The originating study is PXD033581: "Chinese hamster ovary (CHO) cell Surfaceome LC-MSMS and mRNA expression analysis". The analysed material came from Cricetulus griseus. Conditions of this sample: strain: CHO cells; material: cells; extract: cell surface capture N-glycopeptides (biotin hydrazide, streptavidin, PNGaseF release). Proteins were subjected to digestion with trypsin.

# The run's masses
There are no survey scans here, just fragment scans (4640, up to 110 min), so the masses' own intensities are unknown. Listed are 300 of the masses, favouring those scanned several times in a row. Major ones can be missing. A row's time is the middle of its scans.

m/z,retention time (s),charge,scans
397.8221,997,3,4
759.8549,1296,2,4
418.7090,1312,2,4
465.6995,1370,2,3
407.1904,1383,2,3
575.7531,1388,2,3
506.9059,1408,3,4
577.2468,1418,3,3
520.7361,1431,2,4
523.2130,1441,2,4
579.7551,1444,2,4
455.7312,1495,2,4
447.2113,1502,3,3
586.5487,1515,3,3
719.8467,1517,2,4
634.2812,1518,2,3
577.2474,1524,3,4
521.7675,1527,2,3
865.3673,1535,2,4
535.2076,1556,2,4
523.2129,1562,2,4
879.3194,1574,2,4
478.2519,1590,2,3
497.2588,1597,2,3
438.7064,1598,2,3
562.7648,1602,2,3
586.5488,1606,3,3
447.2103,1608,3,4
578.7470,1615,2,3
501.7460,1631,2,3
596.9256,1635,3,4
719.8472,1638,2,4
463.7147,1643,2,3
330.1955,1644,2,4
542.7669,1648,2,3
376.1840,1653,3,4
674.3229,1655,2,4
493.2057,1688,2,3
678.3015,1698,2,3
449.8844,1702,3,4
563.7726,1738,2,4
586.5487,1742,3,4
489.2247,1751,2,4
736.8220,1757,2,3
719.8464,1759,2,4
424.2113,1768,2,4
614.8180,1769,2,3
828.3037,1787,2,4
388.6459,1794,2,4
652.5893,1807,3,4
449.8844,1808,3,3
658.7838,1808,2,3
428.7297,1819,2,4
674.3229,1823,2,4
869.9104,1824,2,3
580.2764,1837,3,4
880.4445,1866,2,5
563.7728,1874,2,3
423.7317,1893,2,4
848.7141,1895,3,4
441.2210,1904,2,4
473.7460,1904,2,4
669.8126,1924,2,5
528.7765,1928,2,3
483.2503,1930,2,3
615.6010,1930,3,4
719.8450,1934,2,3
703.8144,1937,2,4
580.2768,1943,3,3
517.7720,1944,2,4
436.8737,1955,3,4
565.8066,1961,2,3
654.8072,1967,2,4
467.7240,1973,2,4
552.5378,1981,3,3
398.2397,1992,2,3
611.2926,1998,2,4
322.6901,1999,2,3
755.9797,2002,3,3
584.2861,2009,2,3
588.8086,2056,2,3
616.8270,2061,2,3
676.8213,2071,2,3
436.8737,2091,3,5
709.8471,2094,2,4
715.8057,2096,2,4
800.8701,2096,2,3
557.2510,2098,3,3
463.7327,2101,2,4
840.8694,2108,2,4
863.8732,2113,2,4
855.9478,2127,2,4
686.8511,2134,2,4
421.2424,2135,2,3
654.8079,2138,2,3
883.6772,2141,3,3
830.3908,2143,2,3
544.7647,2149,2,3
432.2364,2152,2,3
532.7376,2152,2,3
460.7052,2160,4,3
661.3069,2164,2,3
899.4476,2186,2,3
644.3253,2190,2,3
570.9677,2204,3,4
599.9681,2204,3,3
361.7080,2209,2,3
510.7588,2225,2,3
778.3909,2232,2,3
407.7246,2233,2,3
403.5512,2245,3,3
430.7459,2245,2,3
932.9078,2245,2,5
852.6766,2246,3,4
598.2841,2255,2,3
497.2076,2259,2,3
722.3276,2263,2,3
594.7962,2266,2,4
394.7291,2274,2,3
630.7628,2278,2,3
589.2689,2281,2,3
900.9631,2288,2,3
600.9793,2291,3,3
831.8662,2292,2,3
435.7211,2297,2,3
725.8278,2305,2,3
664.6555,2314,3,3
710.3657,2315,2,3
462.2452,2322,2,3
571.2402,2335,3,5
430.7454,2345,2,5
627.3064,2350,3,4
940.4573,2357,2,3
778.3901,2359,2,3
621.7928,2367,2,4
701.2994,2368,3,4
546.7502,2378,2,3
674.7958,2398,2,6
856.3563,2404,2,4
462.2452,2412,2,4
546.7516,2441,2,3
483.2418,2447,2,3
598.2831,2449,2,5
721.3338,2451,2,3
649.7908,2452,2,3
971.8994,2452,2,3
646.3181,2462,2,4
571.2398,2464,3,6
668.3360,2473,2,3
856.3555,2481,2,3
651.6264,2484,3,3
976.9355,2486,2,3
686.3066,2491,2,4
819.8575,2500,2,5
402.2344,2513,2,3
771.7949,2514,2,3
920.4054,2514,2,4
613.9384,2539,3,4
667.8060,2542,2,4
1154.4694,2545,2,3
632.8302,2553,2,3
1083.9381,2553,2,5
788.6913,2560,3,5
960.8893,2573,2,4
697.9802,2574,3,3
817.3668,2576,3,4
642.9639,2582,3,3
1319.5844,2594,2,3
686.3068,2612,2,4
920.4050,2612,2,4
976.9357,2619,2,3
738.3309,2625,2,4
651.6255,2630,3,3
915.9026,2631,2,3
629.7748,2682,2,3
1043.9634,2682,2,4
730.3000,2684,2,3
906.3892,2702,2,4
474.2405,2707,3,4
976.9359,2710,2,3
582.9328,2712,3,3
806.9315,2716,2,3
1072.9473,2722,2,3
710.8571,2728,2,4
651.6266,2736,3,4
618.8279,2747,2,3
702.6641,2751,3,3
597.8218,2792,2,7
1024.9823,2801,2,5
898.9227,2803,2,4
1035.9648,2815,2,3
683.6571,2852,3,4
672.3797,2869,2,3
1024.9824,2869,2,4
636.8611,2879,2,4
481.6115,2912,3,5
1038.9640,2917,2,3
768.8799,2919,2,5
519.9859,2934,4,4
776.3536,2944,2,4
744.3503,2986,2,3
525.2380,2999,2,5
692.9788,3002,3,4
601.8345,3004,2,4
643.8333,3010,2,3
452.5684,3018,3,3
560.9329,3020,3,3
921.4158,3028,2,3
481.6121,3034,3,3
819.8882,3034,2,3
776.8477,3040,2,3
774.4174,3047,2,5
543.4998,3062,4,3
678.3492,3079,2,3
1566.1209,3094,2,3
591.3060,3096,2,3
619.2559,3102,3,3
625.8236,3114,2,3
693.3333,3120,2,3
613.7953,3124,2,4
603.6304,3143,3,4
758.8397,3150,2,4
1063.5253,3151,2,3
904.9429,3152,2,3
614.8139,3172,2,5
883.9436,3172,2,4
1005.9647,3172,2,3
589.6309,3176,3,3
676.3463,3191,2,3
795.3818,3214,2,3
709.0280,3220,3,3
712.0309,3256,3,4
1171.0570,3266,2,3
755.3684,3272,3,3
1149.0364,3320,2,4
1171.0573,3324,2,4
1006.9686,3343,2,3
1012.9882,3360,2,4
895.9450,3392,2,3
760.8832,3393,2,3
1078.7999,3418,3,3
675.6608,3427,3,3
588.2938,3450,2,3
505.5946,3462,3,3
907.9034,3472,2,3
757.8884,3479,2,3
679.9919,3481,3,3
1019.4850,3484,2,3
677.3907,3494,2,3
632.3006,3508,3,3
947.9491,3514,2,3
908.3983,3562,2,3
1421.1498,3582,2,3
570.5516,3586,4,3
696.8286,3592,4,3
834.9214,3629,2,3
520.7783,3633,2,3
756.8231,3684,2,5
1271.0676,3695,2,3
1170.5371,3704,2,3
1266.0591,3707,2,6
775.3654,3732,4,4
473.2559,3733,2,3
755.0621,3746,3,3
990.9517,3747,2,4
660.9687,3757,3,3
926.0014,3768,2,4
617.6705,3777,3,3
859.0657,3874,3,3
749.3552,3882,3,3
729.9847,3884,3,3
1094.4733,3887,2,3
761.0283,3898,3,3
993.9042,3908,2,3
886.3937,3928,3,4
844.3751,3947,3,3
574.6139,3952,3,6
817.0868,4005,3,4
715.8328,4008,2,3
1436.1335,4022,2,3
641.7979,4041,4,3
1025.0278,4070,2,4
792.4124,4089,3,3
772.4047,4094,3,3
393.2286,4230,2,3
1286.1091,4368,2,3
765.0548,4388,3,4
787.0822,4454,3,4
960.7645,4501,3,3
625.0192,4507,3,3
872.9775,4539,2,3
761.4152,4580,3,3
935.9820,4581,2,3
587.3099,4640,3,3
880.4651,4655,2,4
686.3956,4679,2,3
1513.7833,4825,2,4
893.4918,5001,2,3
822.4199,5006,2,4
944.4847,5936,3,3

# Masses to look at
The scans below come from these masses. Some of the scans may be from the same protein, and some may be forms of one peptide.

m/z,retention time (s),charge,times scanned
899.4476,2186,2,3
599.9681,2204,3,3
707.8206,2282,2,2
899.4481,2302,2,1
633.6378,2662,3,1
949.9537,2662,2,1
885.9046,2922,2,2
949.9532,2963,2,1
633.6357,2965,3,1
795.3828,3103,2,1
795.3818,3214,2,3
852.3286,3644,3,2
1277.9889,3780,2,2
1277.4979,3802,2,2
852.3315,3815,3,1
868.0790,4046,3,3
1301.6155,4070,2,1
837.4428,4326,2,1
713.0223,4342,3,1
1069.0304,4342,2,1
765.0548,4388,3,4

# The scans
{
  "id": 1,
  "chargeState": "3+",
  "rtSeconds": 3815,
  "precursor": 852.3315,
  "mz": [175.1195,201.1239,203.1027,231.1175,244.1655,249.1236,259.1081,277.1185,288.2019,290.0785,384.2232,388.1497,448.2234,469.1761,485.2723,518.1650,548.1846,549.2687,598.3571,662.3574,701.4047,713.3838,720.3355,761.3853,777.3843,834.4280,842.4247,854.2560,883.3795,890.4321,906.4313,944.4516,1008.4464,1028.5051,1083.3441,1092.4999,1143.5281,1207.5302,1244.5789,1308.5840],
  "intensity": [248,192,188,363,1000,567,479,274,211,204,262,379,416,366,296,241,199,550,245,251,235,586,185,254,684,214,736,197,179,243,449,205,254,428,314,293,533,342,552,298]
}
Assignment: EFEC[+58.0055]C[+58.0055]GANNYTDWEN[+0.9840]ITGM[+15.9949]PK - strong, 90%
Source protein: Tetraspanin (Cd63, A0A3L7IIT8)
What each peak is: y(2) at 244.17, a(2) at 249.12, b(2)-H2O at 259.11, b(2) at 277.12, int. C[+58.0055]GA at 290.08, y(4)-CH4SO at 384.22, b(3)-H2O at 388.15, y(4) at 448.22, y(5)-CH4SO at 485.27, y(5) at 549.27, y(6)-CH4SO at 598.36, y(6) at 662.36, y(7)-CH4SO at 713.38, y(7) at 777.38, y(8)-CH4SO at 842.42, y(8) at 906.43, y(9)-CH4SO at 1028.51, y(9) at 1092.50, y(10)-CH4SO at 1143.53, y(10) at 1207.53, y(11)-CH4SO at 1244.58, y(11) at 1308.58

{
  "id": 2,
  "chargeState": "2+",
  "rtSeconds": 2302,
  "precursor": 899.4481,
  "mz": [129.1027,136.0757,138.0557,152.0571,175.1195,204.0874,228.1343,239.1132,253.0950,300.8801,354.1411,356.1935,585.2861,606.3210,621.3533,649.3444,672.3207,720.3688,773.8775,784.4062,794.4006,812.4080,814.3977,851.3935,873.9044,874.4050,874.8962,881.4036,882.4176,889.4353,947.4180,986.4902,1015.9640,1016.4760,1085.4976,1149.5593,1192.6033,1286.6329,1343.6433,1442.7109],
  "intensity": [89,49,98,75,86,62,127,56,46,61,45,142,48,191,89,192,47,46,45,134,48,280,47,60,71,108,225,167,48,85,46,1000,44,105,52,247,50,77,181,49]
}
Assignment: VQQVGHYPPAN[Deamidated]SSLGSR - moderate, 80%
Source protein: Transmembrane protein 132A (I79_021947, G3IE06), if the peptide is right
What each peak is: imm(Y) at 136.08, y(1) at 175.12, b(2) at 228.13, b(3) at 356.19, y(6) at 606.32, a(6) at 621.35, b(6) at 649.34, y(13) 2+ at 672.32, b(7)-H2O at 794.40, b(7) at 812.41, y(9) at 889.44, y(10) at 986.49, y(11) at 1149.56, y(12) at 1286.63, y(13) at 1343.64, y(14) at 1442.71

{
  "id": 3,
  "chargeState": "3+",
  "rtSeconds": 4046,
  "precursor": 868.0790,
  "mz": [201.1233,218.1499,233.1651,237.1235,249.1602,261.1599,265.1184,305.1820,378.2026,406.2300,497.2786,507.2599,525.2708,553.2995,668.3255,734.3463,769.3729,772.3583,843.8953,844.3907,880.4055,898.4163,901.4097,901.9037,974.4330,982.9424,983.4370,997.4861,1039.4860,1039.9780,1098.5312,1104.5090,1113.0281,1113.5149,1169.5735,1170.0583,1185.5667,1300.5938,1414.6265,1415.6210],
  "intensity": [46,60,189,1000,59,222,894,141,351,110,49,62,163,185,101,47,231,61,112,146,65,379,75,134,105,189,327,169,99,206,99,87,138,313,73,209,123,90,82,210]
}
Assignment: TYIFIYDGSKNN[Deamidated]STVETN[Deamidated]FTSAK - strong, 85%; alternatively TYIFIYDGSKN[Deamidated]NSTVETN[Deamidated]FTSAK - very weak, 10%
Source protein: Leukocyte surface antigen CD47 (Cd47, A0A9J7FWF8)
What each peak is, taking the likeliest candidate: y(2)-NH3 at 201.12, y(2) at 218.15, int. IF-CO at 233.17, a(2) at 237.12, int. IF at 261.16, b(2) at 265.12, y(3) at 305.18, b(3) at 378.20, y(4) at 406.23, a(4) at 497.28, b(4)-H2O at 507.26, b(4) at 525.27, y(5) at 553.30, y(6) at 668.33, y(7) at 769.37, y(16) 2+ at 843.90, b(15)-NH3 2+ at 844.39, y(8)-H2O at 880.41, y(8) at 898.42, y(17) 2+ at 901.41, y(17) 2+ isotope at 901.90, y(18)-NH3 2+ at 974.43, y(18) 2+ at 982.94, y(18) 2+ isotope at 983.44, y(9) at 997.49, y(19) 2+ at 1039.49, y(10) at 1098.53, y(20)-NH3 2+ at 1104.51, y(11) at 1185.57, y(12) at 1300.59, y(13) at 1414.63

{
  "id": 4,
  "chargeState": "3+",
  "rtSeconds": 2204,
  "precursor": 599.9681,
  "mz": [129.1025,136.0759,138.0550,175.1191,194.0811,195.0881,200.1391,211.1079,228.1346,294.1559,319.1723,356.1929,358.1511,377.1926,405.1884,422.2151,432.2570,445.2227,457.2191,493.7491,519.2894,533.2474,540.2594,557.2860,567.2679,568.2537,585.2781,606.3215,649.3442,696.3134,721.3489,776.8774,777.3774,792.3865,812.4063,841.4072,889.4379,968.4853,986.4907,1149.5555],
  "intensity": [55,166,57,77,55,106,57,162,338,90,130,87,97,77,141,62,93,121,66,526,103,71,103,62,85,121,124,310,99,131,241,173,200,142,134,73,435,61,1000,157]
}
Assignment: VQQVGHYPPAN[Deamidated]SSLGSR - very strong, 99%
Source protein: Transmembrane protein 132A (I79_021947, G3IE06)
What each peak is: imm(Y) at 136.08, y(1) at 175.12, int. GH at 195.09, a(2) at 200.14, b(2)-NH3 at 211.11, b(2) at 228.13, int. VGH at 294.16, y(3) at 319.17, b(3) at 356.19, int. GHY at 358.15, int. QVGH at 422.22, y(4) at 432.26, y(9) 2+ at 445.22, int. VGHY at 457.22, y(10) 2+ at 493.75, y(5) at 519.29, y(6) at 606.32, b(6) at 649.34, y(7) at 721.35, y(15)-H2O 2+ at 776.88, y(15)-NH3 2+ at 777.38, y(8) at 792.39, b(7) at 812.41, y(16)-NH3 2+ at 841.41, y(9) at 889.44, y(10)-H2O at 968.49, y(10) at 986.49, y(11) at 1149.56

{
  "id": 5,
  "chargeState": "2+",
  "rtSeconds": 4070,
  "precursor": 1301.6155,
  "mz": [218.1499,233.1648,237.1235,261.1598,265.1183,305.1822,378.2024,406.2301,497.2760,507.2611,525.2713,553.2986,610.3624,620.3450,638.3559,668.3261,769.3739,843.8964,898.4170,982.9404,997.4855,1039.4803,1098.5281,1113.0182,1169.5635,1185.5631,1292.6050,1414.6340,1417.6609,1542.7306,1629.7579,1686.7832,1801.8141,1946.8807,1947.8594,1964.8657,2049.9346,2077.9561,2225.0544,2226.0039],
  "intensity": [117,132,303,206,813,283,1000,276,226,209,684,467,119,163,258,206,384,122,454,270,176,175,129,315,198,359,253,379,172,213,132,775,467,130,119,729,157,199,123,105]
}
The same neutral mass as scan 3, at another charge and at about the same time. The peaks in common include that scan's y(8), y(9), y(10), y(11), y(13), y(16) 2+, y(18) 2+ and y(19) 2+.
Assignment: TYIFIYDGSKNN[Deamidated]STVETN[Deamidated]FTSAK - strong, 95%; alternatively TYIFIYDGSKN[Deamidated]NSTVETN[Deamidated]FTSAK - very weak, 5%
Source protein: Leukocyte surface antigen CD47 (Cd47, A0A9J7FWF8)
What each peak is, taking the likeliest candidate: y(2) at 218.15, int. IF-CO at 233.16, a(2) at 237.12, int. IF at 261.16, b(2) at 265.12, y(3) at 305.18, b(3) at 378.20, y(4) at 406.23, a(4) at 497.28, b(4)-H2O at 507.26, b(4) at 525.27, y(5) at 553.30, a(5) at 610.36, b(5)-H2O at 620.35, b(5) at 638.36, y(6) at 668.33, y(7) at 769.37, y(16) 2+ at 843.90, y(8) at 898.42, y(18) 2+ at 982.94, y(9) at 997.49, y(19) 2+ at 1039.48, y(10) at 1098.53, y(20) 2+ at 1113.02, y(21) 2+ at 1169.56, y(11) at 1185.56, p-H2O 2+ at 1292.61, y(13) at 1414.63, b(12) at 1417.66, y(14) at 1542.73, y(15) at 1629.76, y(16) at 1686.78, y(17) at 1801.81, y(18)-NH3 at 1947.86, y(18) at 1964.87, b(18) at 2049.93, y(19) at 2077.96

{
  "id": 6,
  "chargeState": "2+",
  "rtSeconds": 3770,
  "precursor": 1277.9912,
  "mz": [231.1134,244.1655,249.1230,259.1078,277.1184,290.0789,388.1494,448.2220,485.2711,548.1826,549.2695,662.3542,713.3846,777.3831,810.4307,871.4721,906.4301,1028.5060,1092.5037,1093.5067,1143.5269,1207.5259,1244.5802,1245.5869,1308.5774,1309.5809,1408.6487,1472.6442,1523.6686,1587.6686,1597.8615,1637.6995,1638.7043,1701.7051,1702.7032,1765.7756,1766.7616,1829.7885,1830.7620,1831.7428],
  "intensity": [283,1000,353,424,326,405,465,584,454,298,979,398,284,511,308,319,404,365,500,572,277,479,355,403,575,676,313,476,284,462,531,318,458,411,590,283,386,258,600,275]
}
The same neutral mass as scan 1, at another charge. Shared peaks include that scan's y(4), y(5), y(6), y(7), y(8), y(9), y(10) and y(11).
Assignment: EFEC[+58.0055]C[+58.0055]GANNYTDWEN[+0.9840]ITGM[+15.9949]PK - strong, 90%
Source protein: Tetraspanin (Cd63, A0A3L7IIT8)
What each peak is: y(2) at 244.17, a(2) at 249.12, b(2)-H2O at 259.11, b(2) at 277.12, int. C[+58.0055]GA at 290.08, b(3)-H2O at 388.15, y(4) at 448.22, y(5)-CH4SO at 485.27, y(5) at 549.27, y(6) at 662.35, y(7)-CH4SO at 713.38, y(7) at 777.38, y(8) at 906.43, y(9)-CH4SO at 1028.51, y(9) at 1092.50, y(9) isotope at 1093.51, y(10)-CH4SO at 1143.53, y(10) at 1207.53, y(11)-CH4SO at 1244.58, y(11)-CH4SO isotope at 1245.59, y(11) at 1308.58, y(11) isotope at 1309.58

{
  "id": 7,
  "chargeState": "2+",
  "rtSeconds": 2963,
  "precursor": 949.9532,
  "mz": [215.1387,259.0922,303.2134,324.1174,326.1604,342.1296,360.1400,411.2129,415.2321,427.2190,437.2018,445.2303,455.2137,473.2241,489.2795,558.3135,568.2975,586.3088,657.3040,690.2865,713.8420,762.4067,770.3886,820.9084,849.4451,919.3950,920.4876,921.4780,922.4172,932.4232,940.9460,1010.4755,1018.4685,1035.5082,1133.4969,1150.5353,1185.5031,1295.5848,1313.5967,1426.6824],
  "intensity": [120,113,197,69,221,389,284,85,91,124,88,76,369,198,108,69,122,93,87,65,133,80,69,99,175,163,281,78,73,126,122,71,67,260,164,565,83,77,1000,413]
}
Assignment: EETLLYDN[Deamidated]ASSSVADRK - strong, 95%
Source protein: Leucyl-cystinyl aminopeptidase (H671_2g6297, A0A061IDG6)
What each peak is: int. TL at 215.14, b(2) at 259.09, y(2) at 303.21, b(3)-H2O at 342.13, b(3) at 360.14, a(4) at 445.23, b(4)-H2O at 455.21, b(4) at 473.22, y(4) at 489.28, a(5) at 558.31, b(5)-H2O at 568.30, b(5) at 586.31, y(12) 2+ at 657.30, y(13) 2+ at 713.84, y(7) at 762.41, y(14) 2+ at 770.39, y(15) 2+ at 820.91, y(8) at 849.45, y(9) at 920.49, p-H2O 2+ at 940.95, y(10)-NH3 at 1018.47, y(10) at 1035.51, y(11)-NH3 at 1133.50, y(11) at 1150.54, y(12)-H2O at 1295.58, y(12) at 1313.60, y(13) at 1426.68

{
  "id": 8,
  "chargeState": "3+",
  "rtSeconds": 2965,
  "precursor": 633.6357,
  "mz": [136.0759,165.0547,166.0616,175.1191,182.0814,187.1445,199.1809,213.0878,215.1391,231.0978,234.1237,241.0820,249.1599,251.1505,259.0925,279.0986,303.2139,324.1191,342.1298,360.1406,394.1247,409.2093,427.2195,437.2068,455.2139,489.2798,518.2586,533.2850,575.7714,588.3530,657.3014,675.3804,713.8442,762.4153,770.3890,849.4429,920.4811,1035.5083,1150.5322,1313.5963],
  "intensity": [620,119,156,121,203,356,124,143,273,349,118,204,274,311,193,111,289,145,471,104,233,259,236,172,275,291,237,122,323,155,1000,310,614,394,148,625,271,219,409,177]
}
The same neutral mass as scan 7, in a different charge state and at about the same time. Recurring here: that scan's y(8), y(9), y(10), y(11), y(12), y(12) 2+, y(13) 2+ and y(14) 2+.
Assignment: EETLLYDN[Deamidated]ASSSVADRK - very strong, 99%
Source protein: Leucyl-cystinyl aminopeptidase (H671_2g6297, A0A061IDG6)
What each peak is: imm(Y) at 136.08, int. TL-CO at 187.14, int. TL at 215.14, a(2) at 231.10, b(2)-H2O at 241.08, b(2) at 259.09, int. YD at 279.10, y(2) at 303.21, b(3)-H2O at 342.13, b(3) at 360.14, int. YDN[Deamidated] at 394.12, b(4)-H2O at 455.21, y(4) at 489.28, y(10) 2+ at 518.26, y(11) 2+ at 575.77, y(5) at 588.35, y(12) 2+ at 657.30, y(6) at 675.38, y(13) 2+ at 713.84, y(7) at 762.42, y(14) 2+ at 770.39, y(8) at 849.44, y(9) at 920.48, y(10) at 1035.51, y(11) at 1150.53, y(12) at 1313.60

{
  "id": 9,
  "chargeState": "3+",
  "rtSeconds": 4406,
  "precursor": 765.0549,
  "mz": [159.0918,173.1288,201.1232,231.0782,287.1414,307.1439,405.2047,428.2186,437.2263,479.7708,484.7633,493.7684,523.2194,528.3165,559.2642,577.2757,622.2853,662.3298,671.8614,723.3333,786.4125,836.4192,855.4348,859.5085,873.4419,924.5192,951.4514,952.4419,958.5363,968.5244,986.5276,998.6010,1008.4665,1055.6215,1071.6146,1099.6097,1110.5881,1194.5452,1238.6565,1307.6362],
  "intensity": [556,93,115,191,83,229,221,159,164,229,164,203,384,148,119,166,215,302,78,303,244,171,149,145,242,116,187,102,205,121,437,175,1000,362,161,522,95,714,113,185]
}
Assignment: RKN[+0.9840]VTADSILWGNLTVSEC[+58.0055]K - strong, 85%
Source protein: Anion exchange protein (Slc4a7, A0A9J7F1C7)
What each peak is: imm(W) at 159.09, int. VT-CO at 173.13, int. VT at 201.12, b(8)-H2O 2+ at 428.22, b(8) 2+ at 437.23, b(9)-H2O 2+ at 484.76, b(9) 2+ at 493.77, b(12) 2+ at 671.86, b(7) at 786.41, b(8)-H2O at 855.43, b(8) at 873.44, y(8) at 951.45, a(9) at 958.54, b(9)-H2O at 968.52, b(9) at 986.53, y(9) at 1008.47, a(10) at 1071.61, b(10) at 1099.61, y(10) at 1194.55, y(11) at 1307.64

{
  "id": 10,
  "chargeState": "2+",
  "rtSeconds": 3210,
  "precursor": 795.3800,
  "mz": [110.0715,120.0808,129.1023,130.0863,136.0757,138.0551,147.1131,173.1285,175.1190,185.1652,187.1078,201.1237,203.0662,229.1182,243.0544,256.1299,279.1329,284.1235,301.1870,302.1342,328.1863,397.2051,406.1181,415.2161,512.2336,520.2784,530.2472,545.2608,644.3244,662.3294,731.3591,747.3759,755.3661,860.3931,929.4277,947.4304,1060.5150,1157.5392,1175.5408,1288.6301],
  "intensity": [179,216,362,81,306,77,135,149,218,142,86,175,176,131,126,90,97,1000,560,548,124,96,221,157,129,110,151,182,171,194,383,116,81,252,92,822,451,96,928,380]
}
Assignment: DSVIN[Deamidated]LSESVEDGPK - very strong, 99%
Source protein: Alpha-mannosidase (Man2a1, A0A8C2LPL6)
What each peak is: y(1)-H2O at 129.10, y(1)-NH3 at 130.09, y(1) at 147.11, int. LS-CO at 173.13, int. SV at 187.11, int. LS at 201.12, b(2) at 203.07, int. IN[Deamidated] at 229.12, b(3)-H2O at 284.12, y(3) at 301.19, b(3) at 302.13, int. VIN[Deamidated] at 328.19, b(4)-H2O at 397.21, b(4) at 415.22, b(5)-H2O at 512.23, b(5) at 530.25, y(5) at 545.26, y(6) at 644.32, y(7) at 731.36, y(8) at 860.39, y(9) at 947.43, y(10) at 1060.52, y(11) at 1175.54, y(12) at 1288.63

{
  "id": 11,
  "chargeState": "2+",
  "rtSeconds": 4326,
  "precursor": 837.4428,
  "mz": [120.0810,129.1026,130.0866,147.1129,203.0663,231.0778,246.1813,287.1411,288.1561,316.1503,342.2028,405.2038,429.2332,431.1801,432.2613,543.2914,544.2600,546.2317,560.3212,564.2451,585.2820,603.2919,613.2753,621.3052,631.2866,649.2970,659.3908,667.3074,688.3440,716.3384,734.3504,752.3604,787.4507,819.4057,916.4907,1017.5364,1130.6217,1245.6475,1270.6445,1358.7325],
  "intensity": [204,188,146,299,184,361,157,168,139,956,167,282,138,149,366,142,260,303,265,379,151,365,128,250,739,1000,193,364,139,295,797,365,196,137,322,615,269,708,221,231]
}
Assignment: SDIIN[Deamidated]LTEQVQWVK - very strong, 99%
Source protein: Leucyl-cystinyl aminopeptidase (H671_2g6297, A0A061IDG6)
What each peak is: y(1)-H2O at 129.10, y(1)-NH3 at 130.09, y(1) at 147.11, b(2) at 203.07, y(2) at 246.18, a(3) at 288.16, b(3) at 316.15, int. DII at 342.20, b(4) at 429.23, y(3) at 432.26, y(4)-NH3 at 543.29, b(5) at 544.26, y(4) at 560.32, y(5) at 659.39, y(6) at 787.45, y(7) at 916.49, y(8) at 1017.54, y(9) at 1130.62, y(10) at 1245.65, y(11) at 1358.73

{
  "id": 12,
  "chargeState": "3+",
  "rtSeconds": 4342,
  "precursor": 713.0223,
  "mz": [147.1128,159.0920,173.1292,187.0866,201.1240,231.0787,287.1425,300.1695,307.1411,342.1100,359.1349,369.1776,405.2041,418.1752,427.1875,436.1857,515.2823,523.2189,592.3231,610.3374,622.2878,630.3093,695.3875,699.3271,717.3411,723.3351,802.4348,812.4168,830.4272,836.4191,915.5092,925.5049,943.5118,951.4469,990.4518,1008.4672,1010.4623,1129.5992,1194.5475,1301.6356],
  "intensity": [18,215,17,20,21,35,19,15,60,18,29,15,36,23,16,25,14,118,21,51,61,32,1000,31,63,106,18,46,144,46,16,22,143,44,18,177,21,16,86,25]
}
Against scan 9, the neutral mass is about 156.10 Da lighter. Recurring here: scan 9's y(8), y(9) and y(10). Shifted by that mass: scan 9's b(7) to 630.31 (b(6) here), b(8) to 717.34 (b(7) here), b(9) to 830.43 (b(8) here), b(10) to 943.51 (b(9) here).
Assignment: KN[+0.9840]VTADSILWGNLTVSEC[+58.0055]K - strong, 85%
Source protein: Anion exchange protein (Slc4a7, A0A9J7F1C7)
What each peak is: y(1) at 147.11, imm(W) at 159.09, b(5) at 515.28, b(6) at 630.31, b(7)-H2O at 699.33, b(7) at 717.34, a(8) at 802.43, b(8)-H2O at 812.42, b(8) at 830.43, a(9) at 915.51, b(9)-H2O at 925.50, b(9) at 943.51, y(8) at 951.45, y(9)-H2O at 990.45, y(9) at 1008.47, b(10) at 1129.60, y(10) at 1194.55

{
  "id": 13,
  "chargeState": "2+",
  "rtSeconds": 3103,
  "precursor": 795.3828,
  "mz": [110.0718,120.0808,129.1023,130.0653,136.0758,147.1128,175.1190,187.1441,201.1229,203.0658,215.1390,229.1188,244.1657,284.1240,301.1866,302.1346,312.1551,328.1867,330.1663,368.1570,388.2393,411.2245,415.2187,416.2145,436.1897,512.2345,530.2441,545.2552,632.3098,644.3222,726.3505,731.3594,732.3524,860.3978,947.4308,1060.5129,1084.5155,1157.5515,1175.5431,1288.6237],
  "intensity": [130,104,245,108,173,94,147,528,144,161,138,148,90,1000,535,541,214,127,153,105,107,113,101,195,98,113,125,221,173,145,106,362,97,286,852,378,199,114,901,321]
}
Same precursor as scan 10, but 2 min earlier. Shared peaks include that scan's y(5), y(6), y(7), y(8), y(9), y(10), y(11) and y(12).
Assignment: DSVIN[Deamidated]LSESVEDGPK - very strong, 99%
Source protein: Alpha-mannosidase (Man2a1, A0A8C2LPL6)
What each peak is: y(1)-H2O at 129.10, y(1) at 147.11, int. LS at 201.12, b(2) at 203.07, int. IN[Deamidated] at 229.12, y(2) at 244.17, b(3)-H2O at 284.12, y(3) at 301.19, b(3) at 302.13, int. LSE-H2O at 312.16, int. VIN[Deamidated] at 328.19, int. LSE at 330.17, b(4) at 415.22, y(4) at 416.21, b(5)-H2O at 512.23, b(5) at 530.24, y(5) at 545.26, y(6) at 644.32, y(7) at 731.36, y(8) at 860.40, y(9) at 947.43, y(10) at 1060.51, y(11) at 1175.54, y(12) at 1288.62

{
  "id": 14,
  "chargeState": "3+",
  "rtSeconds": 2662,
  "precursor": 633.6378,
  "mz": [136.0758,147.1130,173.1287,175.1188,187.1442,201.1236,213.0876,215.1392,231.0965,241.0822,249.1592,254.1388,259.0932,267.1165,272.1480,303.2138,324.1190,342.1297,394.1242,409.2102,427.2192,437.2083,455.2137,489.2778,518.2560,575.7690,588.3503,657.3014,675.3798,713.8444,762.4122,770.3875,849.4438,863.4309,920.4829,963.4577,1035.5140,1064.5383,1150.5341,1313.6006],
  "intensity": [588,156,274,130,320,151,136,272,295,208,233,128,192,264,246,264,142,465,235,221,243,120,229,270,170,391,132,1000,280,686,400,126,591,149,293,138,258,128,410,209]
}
The same neutral mass as scan 7, in a different charge state, but 5 min earlier. Shared peaks include scan 7's y(8), y(9), y(10), y(11), y(12), y(12) 2+, y(13) 2+ and y(14) 2+.
Assignment: EETLLYDN[Deamidated]ASSSVADRK - very strong, 99%
Source protein: Leucyl-cystinyl aminopeptidase (H671_2g6297, A0A061IDG6)
What each peak is: imm(Y) at 136.08, y(1) at 147.11, int. TL-CO at 187.14, int. TL at 215.14, a(2) at 231.10, b(2)-H2O at 241.08, b(2) at 259.09, y(2) at 303.21, b(3)-H2O at 342.13, int. YDN[Deamidated] at 394.12, b(4)-H2O at 455.21, y(4) at 489.28, y(10) 2+ at 518.26, y(11) 2+ at 575.77, y(5) at 588.35, y(12) 2+ at 657.30, y(6) at 675.38, y(13) 2+ at 713.84, y(7) at 762.41, y(14) 2+ at 770.39, y(8) at 849.44, y(9) at 920.48, y(10) at 1035.51, y(11) at 1150.53, y(12) at 1313.60

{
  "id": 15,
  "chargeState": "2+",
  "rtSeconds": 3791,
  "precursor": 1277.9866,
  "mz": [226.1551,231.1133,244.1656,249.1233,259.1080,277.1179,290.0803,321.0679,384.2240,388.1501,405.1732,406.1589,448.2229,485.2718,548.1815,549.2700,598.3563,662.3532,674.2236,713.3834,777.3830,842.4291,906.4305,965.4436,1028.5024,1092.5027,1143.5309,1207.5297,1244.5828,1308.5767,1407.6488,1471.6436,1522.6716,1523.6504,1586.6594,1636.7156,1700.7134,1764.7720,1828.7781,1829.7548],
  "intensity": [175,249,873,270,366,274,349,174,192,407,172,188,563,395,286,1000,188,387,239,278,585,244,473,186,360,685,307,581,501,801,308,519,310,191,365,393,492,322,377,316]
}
Same precursor as scan 6 and at about the same time. Shared peaks include that scan's y(4), y(5), y(6), y(7), y(8), y(9), y(10) and y(11).
Assignment: EFEC[+58.0055]C[+58.0055]GANNYTDWEN[+0.9840]ITGM[+15.9949]PK - strong, 90%
Source protein: Tetraspanin (Cd63, A0A3L7IIT8)
What each peak is: y(2)-H2O at 226.16, y(2) at 244.17, a(2) at 249.12, b(2)-H2O at 259.11, b(2) at 277.12, int. C[+58.0055]GA at 290.08, y(4)-CH4SO at 384.22, b(3)-H2O at 388.15, b(3) at 406.16, y(4) at 448.22, y(5)-CH4SO at 485.27, y(5) at 549.27, y(6)-CH4SO at 598.36, y(6) at 662.35, y(7)-CH4SO at 713.38, y(7) at 777.38, y(8)-CH4SO at 842.43, y(8) at 906.43, y(9)-CH4SO at 1028.50, y(9) at 1092.50, y(10)-CH4SO at 1143.53, y(10) at 1207.53, y(11)-CH4SO at 1244.58, y(11) at 1308.58, y(12)-CH4SO at 1407.65, y(12) at 1471.64

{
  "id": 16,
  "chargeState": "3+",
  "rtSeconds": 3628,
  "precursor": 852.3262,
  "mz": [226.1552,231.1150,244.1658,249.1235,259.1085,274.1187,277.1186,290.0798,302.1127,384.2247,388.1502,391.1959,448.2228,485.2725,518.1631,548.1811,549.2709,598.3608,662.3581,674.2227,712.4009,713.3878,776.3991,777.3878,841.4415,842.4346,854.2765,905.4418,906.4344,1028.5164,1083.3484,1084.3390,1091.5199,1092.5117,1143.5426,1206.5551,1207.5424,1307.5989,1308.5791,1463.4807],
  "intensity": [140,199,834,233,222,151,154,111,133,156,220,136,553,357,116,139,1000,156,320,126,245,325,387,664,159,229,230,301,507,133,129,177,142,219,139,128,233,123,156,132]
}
Assignment: EFEC[+58.0055]C[+58.0055]GANNYTDWEN[+0.9840]ITGM[+15.9949]PK - weak, 45%; alternatively EFEC[+58.0055]C[+58.0055]GAN[+0.9840]NYTDWENITGM[+15.9949]PK - very weak, 15%; alternatively EFEC[+58.0055]C[+58.0055]GANN[+0.9840]YTDWENITGM[+15.9949]PK - very weak, 15%; alternatively EFEC[+58.0055]C[+58.0055]GANNYTDWENITGM[+15.9949]PK via the M+1 peak - very weak, 5%
Source protein: Tetraspanin (Cd63, A0A3L7IIT8), if the peptide is right
What each peak is, taking the likeliest candidate: y(2)-H2O at 226.16, y(2) at 244.17, a(2) at 249.12, b(2)-H2O at 259.11, int. DW-CO at 274.12, b(2) at 277.12, int. C[+58.0055]GA at 290.08, int. DW at 302.11, y(4)-CH4SO at 384.22, b(3)-H2O at 388.15, y(3) at 391.20, y(4) at 448.22, y(5)-CH4SO at 485.27, y(5) at 549.27, y(6)-CH4SO at 598.36, y(6) at 662.36, y(7)-CH4SO at 713.39, y(7) at 777.39, y(8)-CH4SO at 842.43, y(8) at 906.43, b(9) at 1084.34, y(9) at 1092.51, y(10)-CH4SO at 1143.54, y(10) at 1207.54, y(11) at 1308.58, b(12) at 1463.48

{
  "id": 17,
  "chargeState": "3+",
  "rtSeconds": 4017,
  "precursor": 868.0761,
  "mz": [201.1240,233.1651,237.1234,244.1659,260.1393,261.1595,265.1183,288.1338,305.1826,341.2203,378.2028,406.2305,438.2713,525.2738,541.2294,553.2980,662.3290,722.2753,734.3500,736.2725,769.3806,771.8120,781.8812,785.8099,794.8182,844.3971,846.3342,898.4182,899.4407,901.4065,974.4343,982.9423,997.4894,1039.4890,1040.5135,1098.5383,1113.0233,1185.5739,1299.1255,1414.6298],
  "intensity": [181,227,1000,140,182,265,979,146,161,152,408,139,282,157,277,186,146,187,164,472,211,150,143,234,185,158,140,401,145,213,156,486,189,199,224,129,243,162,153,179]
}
Same precursor as scan 3 and at about the same time. A modification may sit on another residue here, which would move the fragments between the two sites. Shared peaks include that scan's y(8), y(9), y(10), y(11), y(13), y(17) 2+, y(18) 2+ and y(19) 2+.
Assignment: TYIFIYDGSKN[Deamidated]NSTVETN[Deamidated]FTSAK - weak, 55%; alternatively TYIFIYDGSKNN[Deamidated]STVETN[Deamidated]FTSAK - weak, 45%
Source protein: Leukocyte surface antigen CD47 (Cd47, A0A9J7FWF8)
What each peak is, taking the likeliest candidate: y(2)-NH3 at 201.12, int. IF-CO at 233.17, a(2) at 237.12, int. IF at 261.16, b(2) at 265.12, y(3) at 305.18, b(3) at 378.20, y(4) at 406.23, b(4) at 525.27, y(5) at 553.30, y(7) at 769.38, b(15)-NH3 2+ at 844.40, y(8) at 898.42, y(17) 2+ at 901.41, y(18)-NH3 2+ at 974.43, y(18) 2+ at 982.94, y(9) at 997.49, y(19) 2+ at 1039.49, y(10) at 1098.54, y(20) 2+ at 1113.02, y(11) at 1185.57, y(13) at 1414.63

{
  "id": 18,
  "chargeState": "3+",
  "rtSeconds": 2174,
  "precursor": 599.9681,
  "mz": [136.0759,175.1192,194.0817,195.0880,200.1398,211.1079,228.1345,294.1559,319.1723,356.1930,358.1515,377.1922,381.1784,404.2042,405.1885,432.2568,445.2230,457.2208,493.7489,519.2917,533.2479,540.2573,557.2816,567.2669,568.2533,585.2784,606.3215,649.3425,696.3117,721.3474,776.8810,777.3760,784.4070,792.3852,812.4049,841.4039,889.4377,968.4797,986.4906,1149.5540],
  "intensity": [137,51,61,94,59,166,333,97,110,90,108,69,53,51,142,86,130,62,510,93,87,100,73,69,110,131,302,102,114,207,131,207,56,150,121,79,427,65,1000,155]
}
The same precursor as scan 4. Shared peaks include that scan's y(6), y(7), y(8), y(9), y(9) 2+, y(10), y(10) 2+ and y(11).
Assignment: VQQVGHYPPAN[Deamidated]SSLGSR - very strong, 99%
Source protein: Transmembrane protein 132A (I79_021947, G3IE06)
What each peak is: imm(Y) at 136.08, y(1) at 175.12, int. GH at 195.09, a(2) at 200.14, b(2)-NH3 at 211.11, b(2) at 228.13, int. VGH at 294.16, y(3) at 319.17, b(3) at 356.19, int. GHY at 358.15, int. PPAN[Deamidated] at 381.18, y(4) at 432.26, y(9) 2+ at 445.22, int. VGHY at 457.22, y(10) 2+ at 493.75, y(5) at 519.29, y(6) at 606.32, b(6) at 649.34, y(7) at 721.35, y(15)-H2O 2+ at 776.88, y(15)-NH3 2+ at 777.38, a(7) at 784.41, y(8) at 792.39, b(7) at 812.40, y(16)-NH3 2+ at 841.40, y(9) at 889.44, y(10)-H2O at 968.48, y(10) at 986.49, y(11) at 1149.55

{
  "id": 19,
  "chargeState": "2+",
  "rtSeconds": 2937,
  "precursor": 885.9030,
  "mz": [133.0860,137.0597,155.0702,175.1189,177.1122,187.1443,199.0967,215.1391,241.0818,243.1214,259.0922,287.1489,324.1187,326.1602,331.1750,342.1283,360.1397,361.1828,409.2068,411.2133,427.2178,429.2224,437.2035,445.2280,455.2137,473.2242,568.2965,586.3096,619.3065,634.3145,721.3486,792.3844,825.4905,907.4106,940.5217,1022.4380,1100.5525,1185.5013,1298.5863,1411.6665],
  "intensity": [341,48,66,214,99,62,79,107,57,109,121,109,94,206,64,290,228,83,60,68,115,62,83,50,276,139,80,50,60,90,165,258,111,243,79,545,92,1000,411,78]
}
Compared with scan 8, the neutral mass is about 128.09 Da lighter. Recurring here: that scan's b(2) and b(3). Moved by the same mass: that scan's y(2) to 175.12 (y(1) here), y(4) to 361.18 (y(3) here), y(7) to 634.31 (y(6) here), y(8) to 721.35 (y(7) here), y(9) to 792.38 (y(8) here).
Assignment: EETLLYDN[Deamidated]ASSSVADR - very strong, 99%
Source protein: Leucyl-cystinyl aminopeptidase (H671_2g6297, A0A061IDG6)
What each peak is: y(1) at 175.12, int. TL-CO at 187.14, int. TL at 215.14, b(2)-H2O at 241.08, b(2) at 259.09, b(3)-H2O at 342.13, b(3) at 360.14, y(3) at 361.18, a(4) at 445.23, b(4)-H2O at 455.21, b(4) at 473.22, b(5)-H2O at 568.30, b(5) at 586.31, y(6) at 634.31, y(7) at 721.35, y(8) at 792.38, y(9) at 907.41, y(10) at 1022.44, y(11) at 1185.50, y(12) at 1298.59, y(13) at 1411.67

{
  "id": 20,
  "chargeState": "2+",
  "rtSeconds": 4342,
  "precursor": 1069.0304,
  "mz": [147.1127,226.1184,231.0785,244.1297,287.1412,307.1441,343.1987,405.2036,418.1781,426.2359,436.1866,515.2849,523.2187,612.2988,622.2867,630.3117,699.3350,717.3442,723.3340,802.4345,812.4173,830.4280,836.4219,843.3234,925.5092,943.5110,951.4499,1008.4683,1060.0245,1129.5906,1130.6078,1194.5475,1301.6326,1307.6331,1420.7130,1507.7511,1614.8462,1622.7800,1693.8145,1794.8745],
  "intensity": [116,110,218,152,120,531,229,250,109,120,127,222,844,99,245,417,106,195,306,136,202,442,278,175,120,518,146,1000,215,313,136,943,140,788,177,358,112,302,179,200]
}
The same neutral mass as scan 12, at another charge and at about the same time. The peaks in common include scan 12's b(7), b(8), b(9), b(10), y(1), y(8), y(9) and y(10).
Assignment: KN[+0.9840]VTADSILWGNLTVSEC[+58.0055]K - moderate, 65%
Source protein: Anion exchange protein (Slc4a7, A0A9J7F1C7), if the peptide is right
What each peak is: y(1) at 147.11, b(2)-H2O at 226.12, b(2) at 244.13, b(3) at 343.20, b(4)-H2O at 426.24, b(5) at 515.28, b(6)-H2O at 612.30, b(6) at 630.31, b(7)-H2O at 699.34, b(7) at 717.34, a(8) at 802.43, b(8)-H2O at 812.42, b(8) at 830.43, b(9)-H2O at 925.51, b(9) at 943.51, y(8) at 951.45, y(9) at 1008.47, p-H2O 2+ at 1060.02, b(10) at 1129.59, y(10) at 1194.55, y(11) at 1307.63, y(12) at 1420.71, y(13) at 1507.75, y(14) at 1622.78, y(15) at 1693.81, y(16) at 1794.87

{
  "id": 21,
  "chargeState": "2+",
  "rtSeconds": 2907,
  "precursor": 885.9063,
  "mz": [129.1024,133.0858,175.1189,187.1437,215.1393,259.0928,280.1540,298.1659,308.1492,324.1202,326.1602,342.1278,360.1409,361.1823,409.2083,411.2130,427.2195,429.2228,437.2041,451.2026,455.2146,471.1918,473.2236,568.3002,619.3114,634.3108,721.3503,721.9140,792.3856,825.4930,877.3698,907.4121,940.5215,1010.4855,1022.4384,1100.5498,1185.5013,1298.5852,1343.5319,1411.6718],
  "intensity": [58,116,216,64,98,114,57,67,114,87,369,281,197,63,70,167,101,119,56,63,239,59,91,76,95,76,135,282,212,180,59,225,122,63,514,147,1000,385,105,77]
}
Same precursor as scan 19. Shared peaks include that scan's y(6), y(7), y(8), y(9), y(10), y(11), y(12) and y(13).
Assignment: EETLLYDN[Deamidated]ASSSVADR - very strong, 99%
Source protein: Leucyl-cystinyl aminopeptidase (H671_2g6297, A0A061IDG6)
What each peak is: y(1) at 175.12, int. TL-CO at 187.14, int. TL at 215.14, b(2) at 259.09, b(3)-H2O at 342.13, b(3) at 360.14, y(3) at 361.18, b(4)-H2O at 455.21, b(4) at 473.22, b(5)-H2O at 568.30, y(6) at 634.31, y(7) at 721.35, y(8) at 792.39, y(9) at 907.41, y(10) at 1022.44, y(11) at 1185.50, y(12) at 1298.59, y(13) at 1411.67

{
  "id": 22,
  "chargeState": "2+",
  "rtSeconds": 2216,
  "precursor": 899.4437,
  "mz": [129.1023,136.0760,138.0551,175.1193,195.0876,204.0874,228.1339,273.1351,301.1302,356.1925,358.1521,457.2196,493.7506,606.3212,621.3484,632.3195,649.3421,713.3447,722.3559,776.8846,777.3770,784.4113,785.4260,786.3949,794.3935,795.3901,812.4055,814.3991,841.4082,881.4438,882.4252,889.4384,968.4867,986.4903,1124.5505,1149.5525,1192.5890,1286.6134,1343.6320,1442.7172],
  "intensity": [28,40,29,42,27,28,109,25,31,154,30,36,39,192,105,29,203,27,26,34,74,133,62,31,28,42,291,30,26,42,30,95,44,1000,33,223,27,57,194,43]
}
Same neutral mass as scan 4, in a different charge state and at about the same time. Shared peaks include scan 4's b(6), b(7), y(1), y(6), y(9), y(10), y(10) 2+ and y(11).
Assignment: VQQVGHYPPAN[Deamidated]SSLGSR - very strong, 98%
Source protein: Transmembrane protein 132A (I79_021947, G3IE06)
What each peak is: imm(Y) at 136.08, y(1) at 175.12, int. GH at 195.09, b(2) at 228.13, int. HY-CO at 273.14, int. HY at 301.13, b(3) at 356.19, int. GHY at 358.15, int. VGHY at 457.22, y(10) 2+ at 493.75, y(6) at 606.32, a(6) at 621.35, b(6)-NH3 at 632.32, b(6) at 649.34, y(14)-NH3 2+ at 713.34, y(15)-H2O 2+ at 776.88, y(15)-NH3 2+ at 777.38, a(7) at 784.41, b(7)-H2O at 794.39, b(7) at 812.41, y(16)-NH3 2+ at 841.41, y(9) at 889.44, y(10)-H2O at 968.49, y(10) at 986.49, y(11) at 1149.55, y(12) at 1286.61, y(13) at 1343.63, y(14) at 1442.72

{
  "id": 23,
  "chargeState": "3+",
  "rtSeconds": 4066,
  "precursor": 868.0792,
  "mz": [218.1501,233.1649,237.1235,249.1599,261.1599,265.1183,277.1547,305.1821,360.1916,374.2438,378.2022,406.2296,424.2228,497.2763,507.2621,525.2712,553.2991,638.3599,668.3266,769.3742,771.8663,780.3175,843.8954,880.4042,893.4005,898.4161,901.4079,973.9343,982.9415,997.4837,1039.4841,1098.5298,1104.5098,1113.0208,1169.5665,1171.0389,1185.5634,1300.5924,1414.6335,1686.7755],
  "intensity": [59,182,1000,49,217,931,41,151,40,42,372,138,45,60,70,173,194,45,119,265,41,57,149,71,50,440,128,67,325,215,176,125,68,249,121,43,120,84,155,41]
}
Same precursor as scan 3 and at about the same time. Shared peaks include scan 3's y(10), y(11), y(12), y(13), y(16) 2+, y(17) 2+, y(18) 2+ and y(19) 2+.
Assignment: TYIFIYDGSKNN[Deamidated]STVETN[Deamidated]FTSAK - strong, 85%; alternatively TYIFIYDGSKN[Deamidated]NSTVETN[Deamidated]FTSAK - very weak, 10%
Source protein: Leukocyte surface antigen CD47 (Cd47, A0A9J7FWF8)
What each peak is, taking the likeliest candidate: y(2) at 218.15, int. IF-CO at 233.16, a(2) at 237.12, int. IF at 261.16, b(2) at 265.12, y(5) 2+ at 277.15, y(3) at 305.18, b(3)-H2O at 360.19, int. IFI at 374.24, b(3) at 378.20, y(4) at 406.23, int. YIF at 424.22, a(4) at 497.28, b(4)-H2O at 507.26, b(4) at 525.27, y(5) at 553.30, b(5) at 638.36, y(6) at 668.33, y(7) at 769.37, y(14) 2+ at 771.87, y(16) 2+ at 843.90, y(8)-H2O at 880.40, y(8) at 898.42, y(17) 2+ at 901.41, y(18)-H2O 2+ at 973.93, y(18) 2+ at 982.94, y(9) at 997.48, y(19) 2+ at 1039.48, y(10) at 1098.53, y(20)-NH3 2+ at 1104.51, y(20) 2+ at 1113.02, y(21) 2+ at 1169.57, y(11) at 1185.56, y(12) at 1300.59, y(13) at 1414.63, y(16) at 1686.78

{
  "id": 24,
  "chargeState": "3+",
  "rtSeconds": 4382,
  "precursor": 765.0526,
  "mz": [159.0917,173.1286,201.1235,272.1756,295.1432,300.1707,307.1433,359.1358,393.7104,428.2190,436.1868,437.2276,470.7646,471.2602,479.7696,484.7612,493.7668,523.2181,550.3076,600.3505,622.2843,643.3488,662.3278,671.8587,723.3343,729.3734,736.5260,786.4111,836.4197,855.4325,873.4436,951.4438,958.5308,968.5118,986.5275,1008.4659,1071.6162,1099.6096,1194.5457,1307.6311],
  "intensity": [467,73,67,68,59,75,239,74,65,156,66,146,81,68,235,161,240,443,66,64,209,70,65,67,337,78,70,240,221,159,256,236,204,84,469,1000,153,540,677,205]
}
Same precursor as scan 9 and at about the same time. Shared peaks include that scan's b(9), b(9) 2+, b(10), b(12) 2+, y(8), y(9), y(10) and y(11).
Assignment: RKN[+0.9840]VTADSILWGNLTVSEC[+58.0055]K - strong, 85%
Source protein: Anion exchange protein (Slc4a7, A0A9J7F1C7)
What each peak is: imm(W) at 159.09, int. VT-CO at 173.13, int. VT at 201.12, int. LW-CO at 272.18, int. LW at 300.17, b(7) 2+ at 393.71, b(8)-H2O 2+ at 428.22, b(8) 2+ at 437.23, b(9)-H2O 2+ at 484.76, b(9) 2+ at 493.77, b(10) 2+ at 550.31, b(5) at 600.35, b(11) 2+ at 643.35, b(12) 2+ at 671.86, b(7) at 786.41, b(8)-H2O at 855.43, b(8) at 873.44, y(8) at 951.44, a(9) at 958.53, b(9)-H2O at 968.51, b(9) at 986.53, y(9) at 1008.47, a(10) at 1071.62, b(10) at 1099.61, y(10) at 1194.55, y(11) at 1307.63

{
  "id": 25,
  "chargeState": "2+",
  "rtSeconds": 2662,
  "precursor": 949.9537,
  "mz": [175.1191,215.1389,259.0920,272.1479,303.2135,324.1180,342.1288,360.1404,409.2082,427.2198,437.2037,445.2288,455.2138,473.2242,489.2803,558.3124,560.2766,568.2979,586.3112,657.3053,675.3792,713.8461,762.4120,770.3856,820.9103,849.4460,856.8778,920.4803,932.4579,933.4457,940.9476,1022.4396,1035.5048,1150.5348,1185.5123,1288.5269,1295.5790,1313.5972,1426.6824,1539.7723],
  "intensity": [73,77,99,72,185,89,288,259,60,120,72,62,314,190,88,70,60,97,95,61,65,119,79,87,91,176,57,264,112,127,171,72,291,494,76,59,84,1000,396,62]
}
The same precursor as scan 7, but 5 min earlier. Recurring here: scan 7's y(10), y(11), y(12), y(12) 2+, y(13), y(13) 2+, y(14) 2+ and y(15) 2+.
Assignment: EETLLYDN[Deamidated]ASSSVADRK - very strong, 99%
Source protein: Leucyl-cystinyl aminopeptidase (H671_2g6297, A0A061IDG6)
What each peak is: int. TL at 215.14, b(2) at 259.09, y(2) at 303.21, b(3)-H2O at 342.13, b(3) at 360.14, a(4) at 445.23, b(4)-H2O at 455.21, b(4) at 473.22, y(4) at 489.28, a(5) at 558.31, b(5)-H2O at 568.30, b(5) at 586.31, y(12) 2+ at 657.31, y(6) at 675.38, y(13) 2+ at 713.85, y(7) at 762.41, y(14) 2+ at 770.39, y(15) 2+ at 820.91, y(8) at 849.45, y(9) at 920.48, p-H2O 2+ at 940.95, y(10) at 1035.50, y(11) at 1150.53, y(12)-H2O at 1295.58, y(12) at 1313.60, y(13) at 1426.68, y(14) at 1539.77

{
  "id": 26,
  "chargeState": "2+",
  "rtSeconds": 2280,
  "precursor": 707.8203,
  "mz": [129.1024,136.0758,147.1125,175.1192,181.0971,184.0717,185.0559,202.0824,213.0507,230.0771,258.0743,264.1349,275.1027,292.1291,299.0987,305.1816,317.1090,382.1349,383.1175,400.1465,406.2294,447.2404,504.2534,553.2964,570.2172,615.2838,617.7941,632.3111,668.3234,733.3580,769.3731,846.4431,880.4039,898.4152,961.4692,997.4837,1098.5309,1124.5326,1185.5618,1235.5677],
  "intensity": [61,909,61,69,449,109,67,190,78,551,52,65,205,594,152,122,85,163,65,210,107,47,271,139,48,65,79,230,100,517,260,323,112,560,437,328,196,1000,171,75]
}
Compared with scan 3, this peptide measures about 1187.59 Da lighter. Recurring here: that scan's y(4), y(5), y(6), y(7), y(8), y(9), y(10) and y(11).
Assignment: N[Deamidated]NSTVETN[Deamidated]FTSAK - weak, 50%; alternatively NN[Deamidated]STVETN[Deamidated]FTSAK - weak, 45%
Source protein: Leukocyte surface antigen CD47 (Cd47, A0A9J7FWF8)
What each peak is, taking the likeliest candidate: y(1)-H2O at 129.10, y(1) at 147.11, a(2) at 202.08, b(2)-NH3 at 213.05, b(2) at 230.08, b(3)-H2O at 299.10, y(3) at 305.18, b(3) at 317.11, b(4)-H2O at 400.15, y(4) at 406.23, y(5) at 553.30, y(6) at 668.32, y(7) at 769.37, y(8)-H2O at 880.40, y(8) at 898.42, y(9) at 997.48, y(10) at 1098.53, y(11) at 1185.56

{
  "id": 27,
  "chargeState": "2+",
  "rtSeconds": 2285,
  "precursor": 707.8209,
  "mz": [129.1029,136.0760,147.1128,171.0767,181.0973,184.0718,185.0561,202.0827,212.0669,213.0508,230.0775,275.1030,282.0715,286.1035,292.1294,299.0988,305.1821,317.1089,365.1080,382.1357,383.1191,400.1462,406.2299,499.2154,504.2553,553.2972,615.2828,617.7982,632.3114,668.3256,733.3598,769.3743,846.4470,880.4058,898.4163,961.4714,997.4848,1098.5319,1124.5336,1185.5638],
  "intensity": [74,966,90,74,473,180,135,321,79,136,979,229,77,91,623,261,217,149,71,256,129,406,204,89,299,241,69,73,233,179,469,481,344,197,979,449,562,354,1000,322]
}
Relative to scan 3, this peptide measures about 1187.59 Da lighter. Recurring here: scan 3's y(4), y(5), y(6), y(7), y(8), y(9), y(10) and y(11).
Assignment: N[Deamidated]NSTVETN[Deamidated]FTSAK - moderate, 80%; alternatively NN[Deamidated]STVETN[Deamidated]FTSAK - very weak, 20%
Source protein: Leukocyte surface antigen CD47 (Cd47, A0A9J7FWF8)
What each peak is, taking the likeliest candidate: y(1)-H2O at 129.10, y(1) at 147.11, a(2) at 202.08, b(2)-H2O at 212.07, b(2)-NH3 at 213.05, b(2) at 230.08, b(3)-H2O at 299.10, y(3) at 305.18, b(3) at 317.11, b(4)-H2O at 400.15, y(4) at 406.23, b(5)-H2O at 499.22, y(5) at 553.30, y(6) at 668.33, y(7) at 769.37, y(8)-H2O at 880.41, y(8) at 898.42, y(9) at 997.48, y(10) at 1098.53, y(11) at 1185.56

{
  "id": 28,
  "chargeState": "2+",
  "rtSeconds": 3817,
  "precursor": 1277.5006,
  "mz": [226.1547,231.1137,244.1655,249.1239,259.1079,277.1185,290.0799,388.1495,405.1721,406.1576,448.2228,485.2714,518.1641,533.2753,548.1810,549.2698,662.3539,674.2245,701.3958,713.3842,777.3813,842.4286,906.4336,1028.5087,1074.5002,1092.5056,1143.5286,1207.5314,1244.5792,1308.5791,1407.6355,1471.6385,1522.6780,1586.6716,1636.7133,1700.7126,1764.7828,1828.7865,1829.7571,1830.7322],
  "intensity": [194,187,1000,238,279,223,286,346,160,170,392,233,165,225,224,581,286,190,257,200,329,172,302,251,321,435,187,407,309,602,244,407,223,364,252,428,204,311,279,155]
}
Against scan 15, this peptide measures about 0.97 Da lighter. The peaks in common include scan 15's b(2), b(3), y(2), y(4), y(5) and y(6).
Assignment: EFEC[+58.0055]C[+58.0055]GANNYTDWENITGM[+15.9949]PK - strong, 90%
Source protein: Tetraspanin (Cd63, A0A3L7IIT8)
What each peak is: y(2)-H2O at 226.15, y(2) at 244.17, a(2) at 249.12, b(2)-H2O at 259.11, b(2) at 277.12, int. C[+58.0055]GA at 290.08, b(3)-H2O at 388.15, b(3) at 406.16, y(4) at 448.22, y(5)-CH4SO at 485.27, y(5) at 549.27, y(6) at 662.35, y(9)-NH3 at 1074.50

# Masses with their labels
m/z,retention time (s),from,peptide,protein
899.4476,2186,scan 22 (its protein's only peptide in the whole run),VQQVGHYPPAN[Deamidated]SSLGSR,Transmembrane protein 132A (G3IE06) (rests on one peptide)
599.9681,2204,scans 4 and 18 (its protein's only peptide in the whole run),VQQVGHYPPAN[Deamidated]SSLGSR,Transmembrane protein 132A (G3IE06) (rests on one peptide)
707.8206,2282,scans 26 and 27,N[Deamidated]NSTVETN[Deamidated]FTSAK (site uncertain),Cd47
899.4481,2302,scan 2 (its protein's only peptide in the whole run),VQQVGHYPPAN[Deamidated]SSLGSR (uncertain),"Transmembrane protein 132A (G3IE06), if the peptide is right (rests on one peptide)"
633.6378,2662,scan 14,EETLLYDN[Deamidated]ASSSVADRK,Leucyl-cystinyl aminopeptidase (A0A061IDG6)
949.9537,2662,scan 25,EETLLYDN[Deamidated]ASSSVADRK,Leucyl-cystinyl aminopeptidase (A0A061IDG6)
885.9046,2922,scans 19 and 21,EETLLYDN[Deamidated]ASSSVADR,Leucyl-cystinyl aminopeptidase (A0A061IDG6)
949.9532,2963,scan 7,EETLLYDN[Deamidated]ASSSVADRK,Leucyl-cystinyl aminopeptidase (A0A061IDG6)
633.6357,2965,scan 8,EETLLYDN[Deamidated]ASSSVADRK,Leucyl-cystinyl aminopeptidase (A0A061IDG6)
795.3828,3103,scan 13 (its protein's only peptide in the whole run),DSVIN[Deamidated]LSESVEDGPK,Man2a1 (rests on one peptide)
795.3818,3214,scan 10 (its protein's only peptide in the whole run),DSVIN[Deamidated]LSESVEDGPK,Man2a1 (rests on one peptide)
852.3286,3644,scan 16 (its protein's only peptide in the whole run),EFEC[+58.0055]C[+58.0055]GANNYTDWEN[+0.9840]ITGM[+15.9949]PK (only a guess),"Cd63, if the peptide is right (rests on one peptide)"
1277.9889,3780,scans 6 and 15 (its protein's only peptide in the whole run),EFEC[+58.0055]C[+58.0055]GANNYTDWEN[+0.9840]ITGM[+15.9949]PK,Cd63 (rests on one peptide)
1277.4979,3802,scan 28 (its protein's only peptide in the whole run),EFEC[+58.0055]C[+58.0055]GANNYTDWENITGM[+15.9949]PK,Cd63 (rests on one peptide)
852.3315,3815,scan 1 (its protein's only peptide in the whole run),EFEC[+58.0055]C[+58.0055]GANNYTDWEN[+0.9840]ITGM[+15.9949]PK,Cd63 (rests on one peptide)
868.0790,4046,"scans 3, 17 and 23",TYIFIYDGSKNN[Deamidated]STVETN[Deamidated]FTSAK (site uncertain),Cd47
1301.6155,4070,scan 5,TYIFIYDGSKNN[Deamidated]STVETN[Deamidated]FTSAK (site uncertain),Cd47
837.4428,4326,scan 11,SDIIN[Deamidated]LTEQVQWVK,Leucyl-cystinyl aminopeptidase (A0A061IDG6)
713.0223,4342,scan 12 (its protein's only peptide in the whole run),KN[+0.9840]VTADSILWGNLTVSEC[+58.0055]K,Slc4a7 (rests on one peptide)
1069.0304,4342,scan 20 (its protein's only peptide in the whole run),KN[+0.9840]VTADSILWGNLTVSEC[+58.0055]K (uncertain),"Slc4a7, if the peptide is right (rests on one peptide)"
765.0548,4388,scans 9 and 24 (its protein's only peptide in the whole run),RKN[+0.9840]VTADSILWGNLTVSEC[+58.0055]K,Slc4a7 (rests on one peptide)

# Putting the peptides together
- Scans 3, 5, 17, 23, 26 and 27: 2 peptides of Leukocyte surface antigen CD47 (Cd47, A0A9J7FWF8). These scans cover residues 63-85 of its 362 residues.
- Scans 7, 8, 11, 14, 19, 21 and 25: 3 peptides of Leucyl-cystinyl aminopeptidase (H671_2g6297, A0A061IDG6). These scans cover residues 474-490 and 712-725 of its 1059 residues.
- Scans 9, 12 and 24: 2 peptides of Anion exchange protein (Slc4a7, A0A9J7F1C7). These scans cover residues 797-816 of its 1256 residues. Scan 20 may belong here too.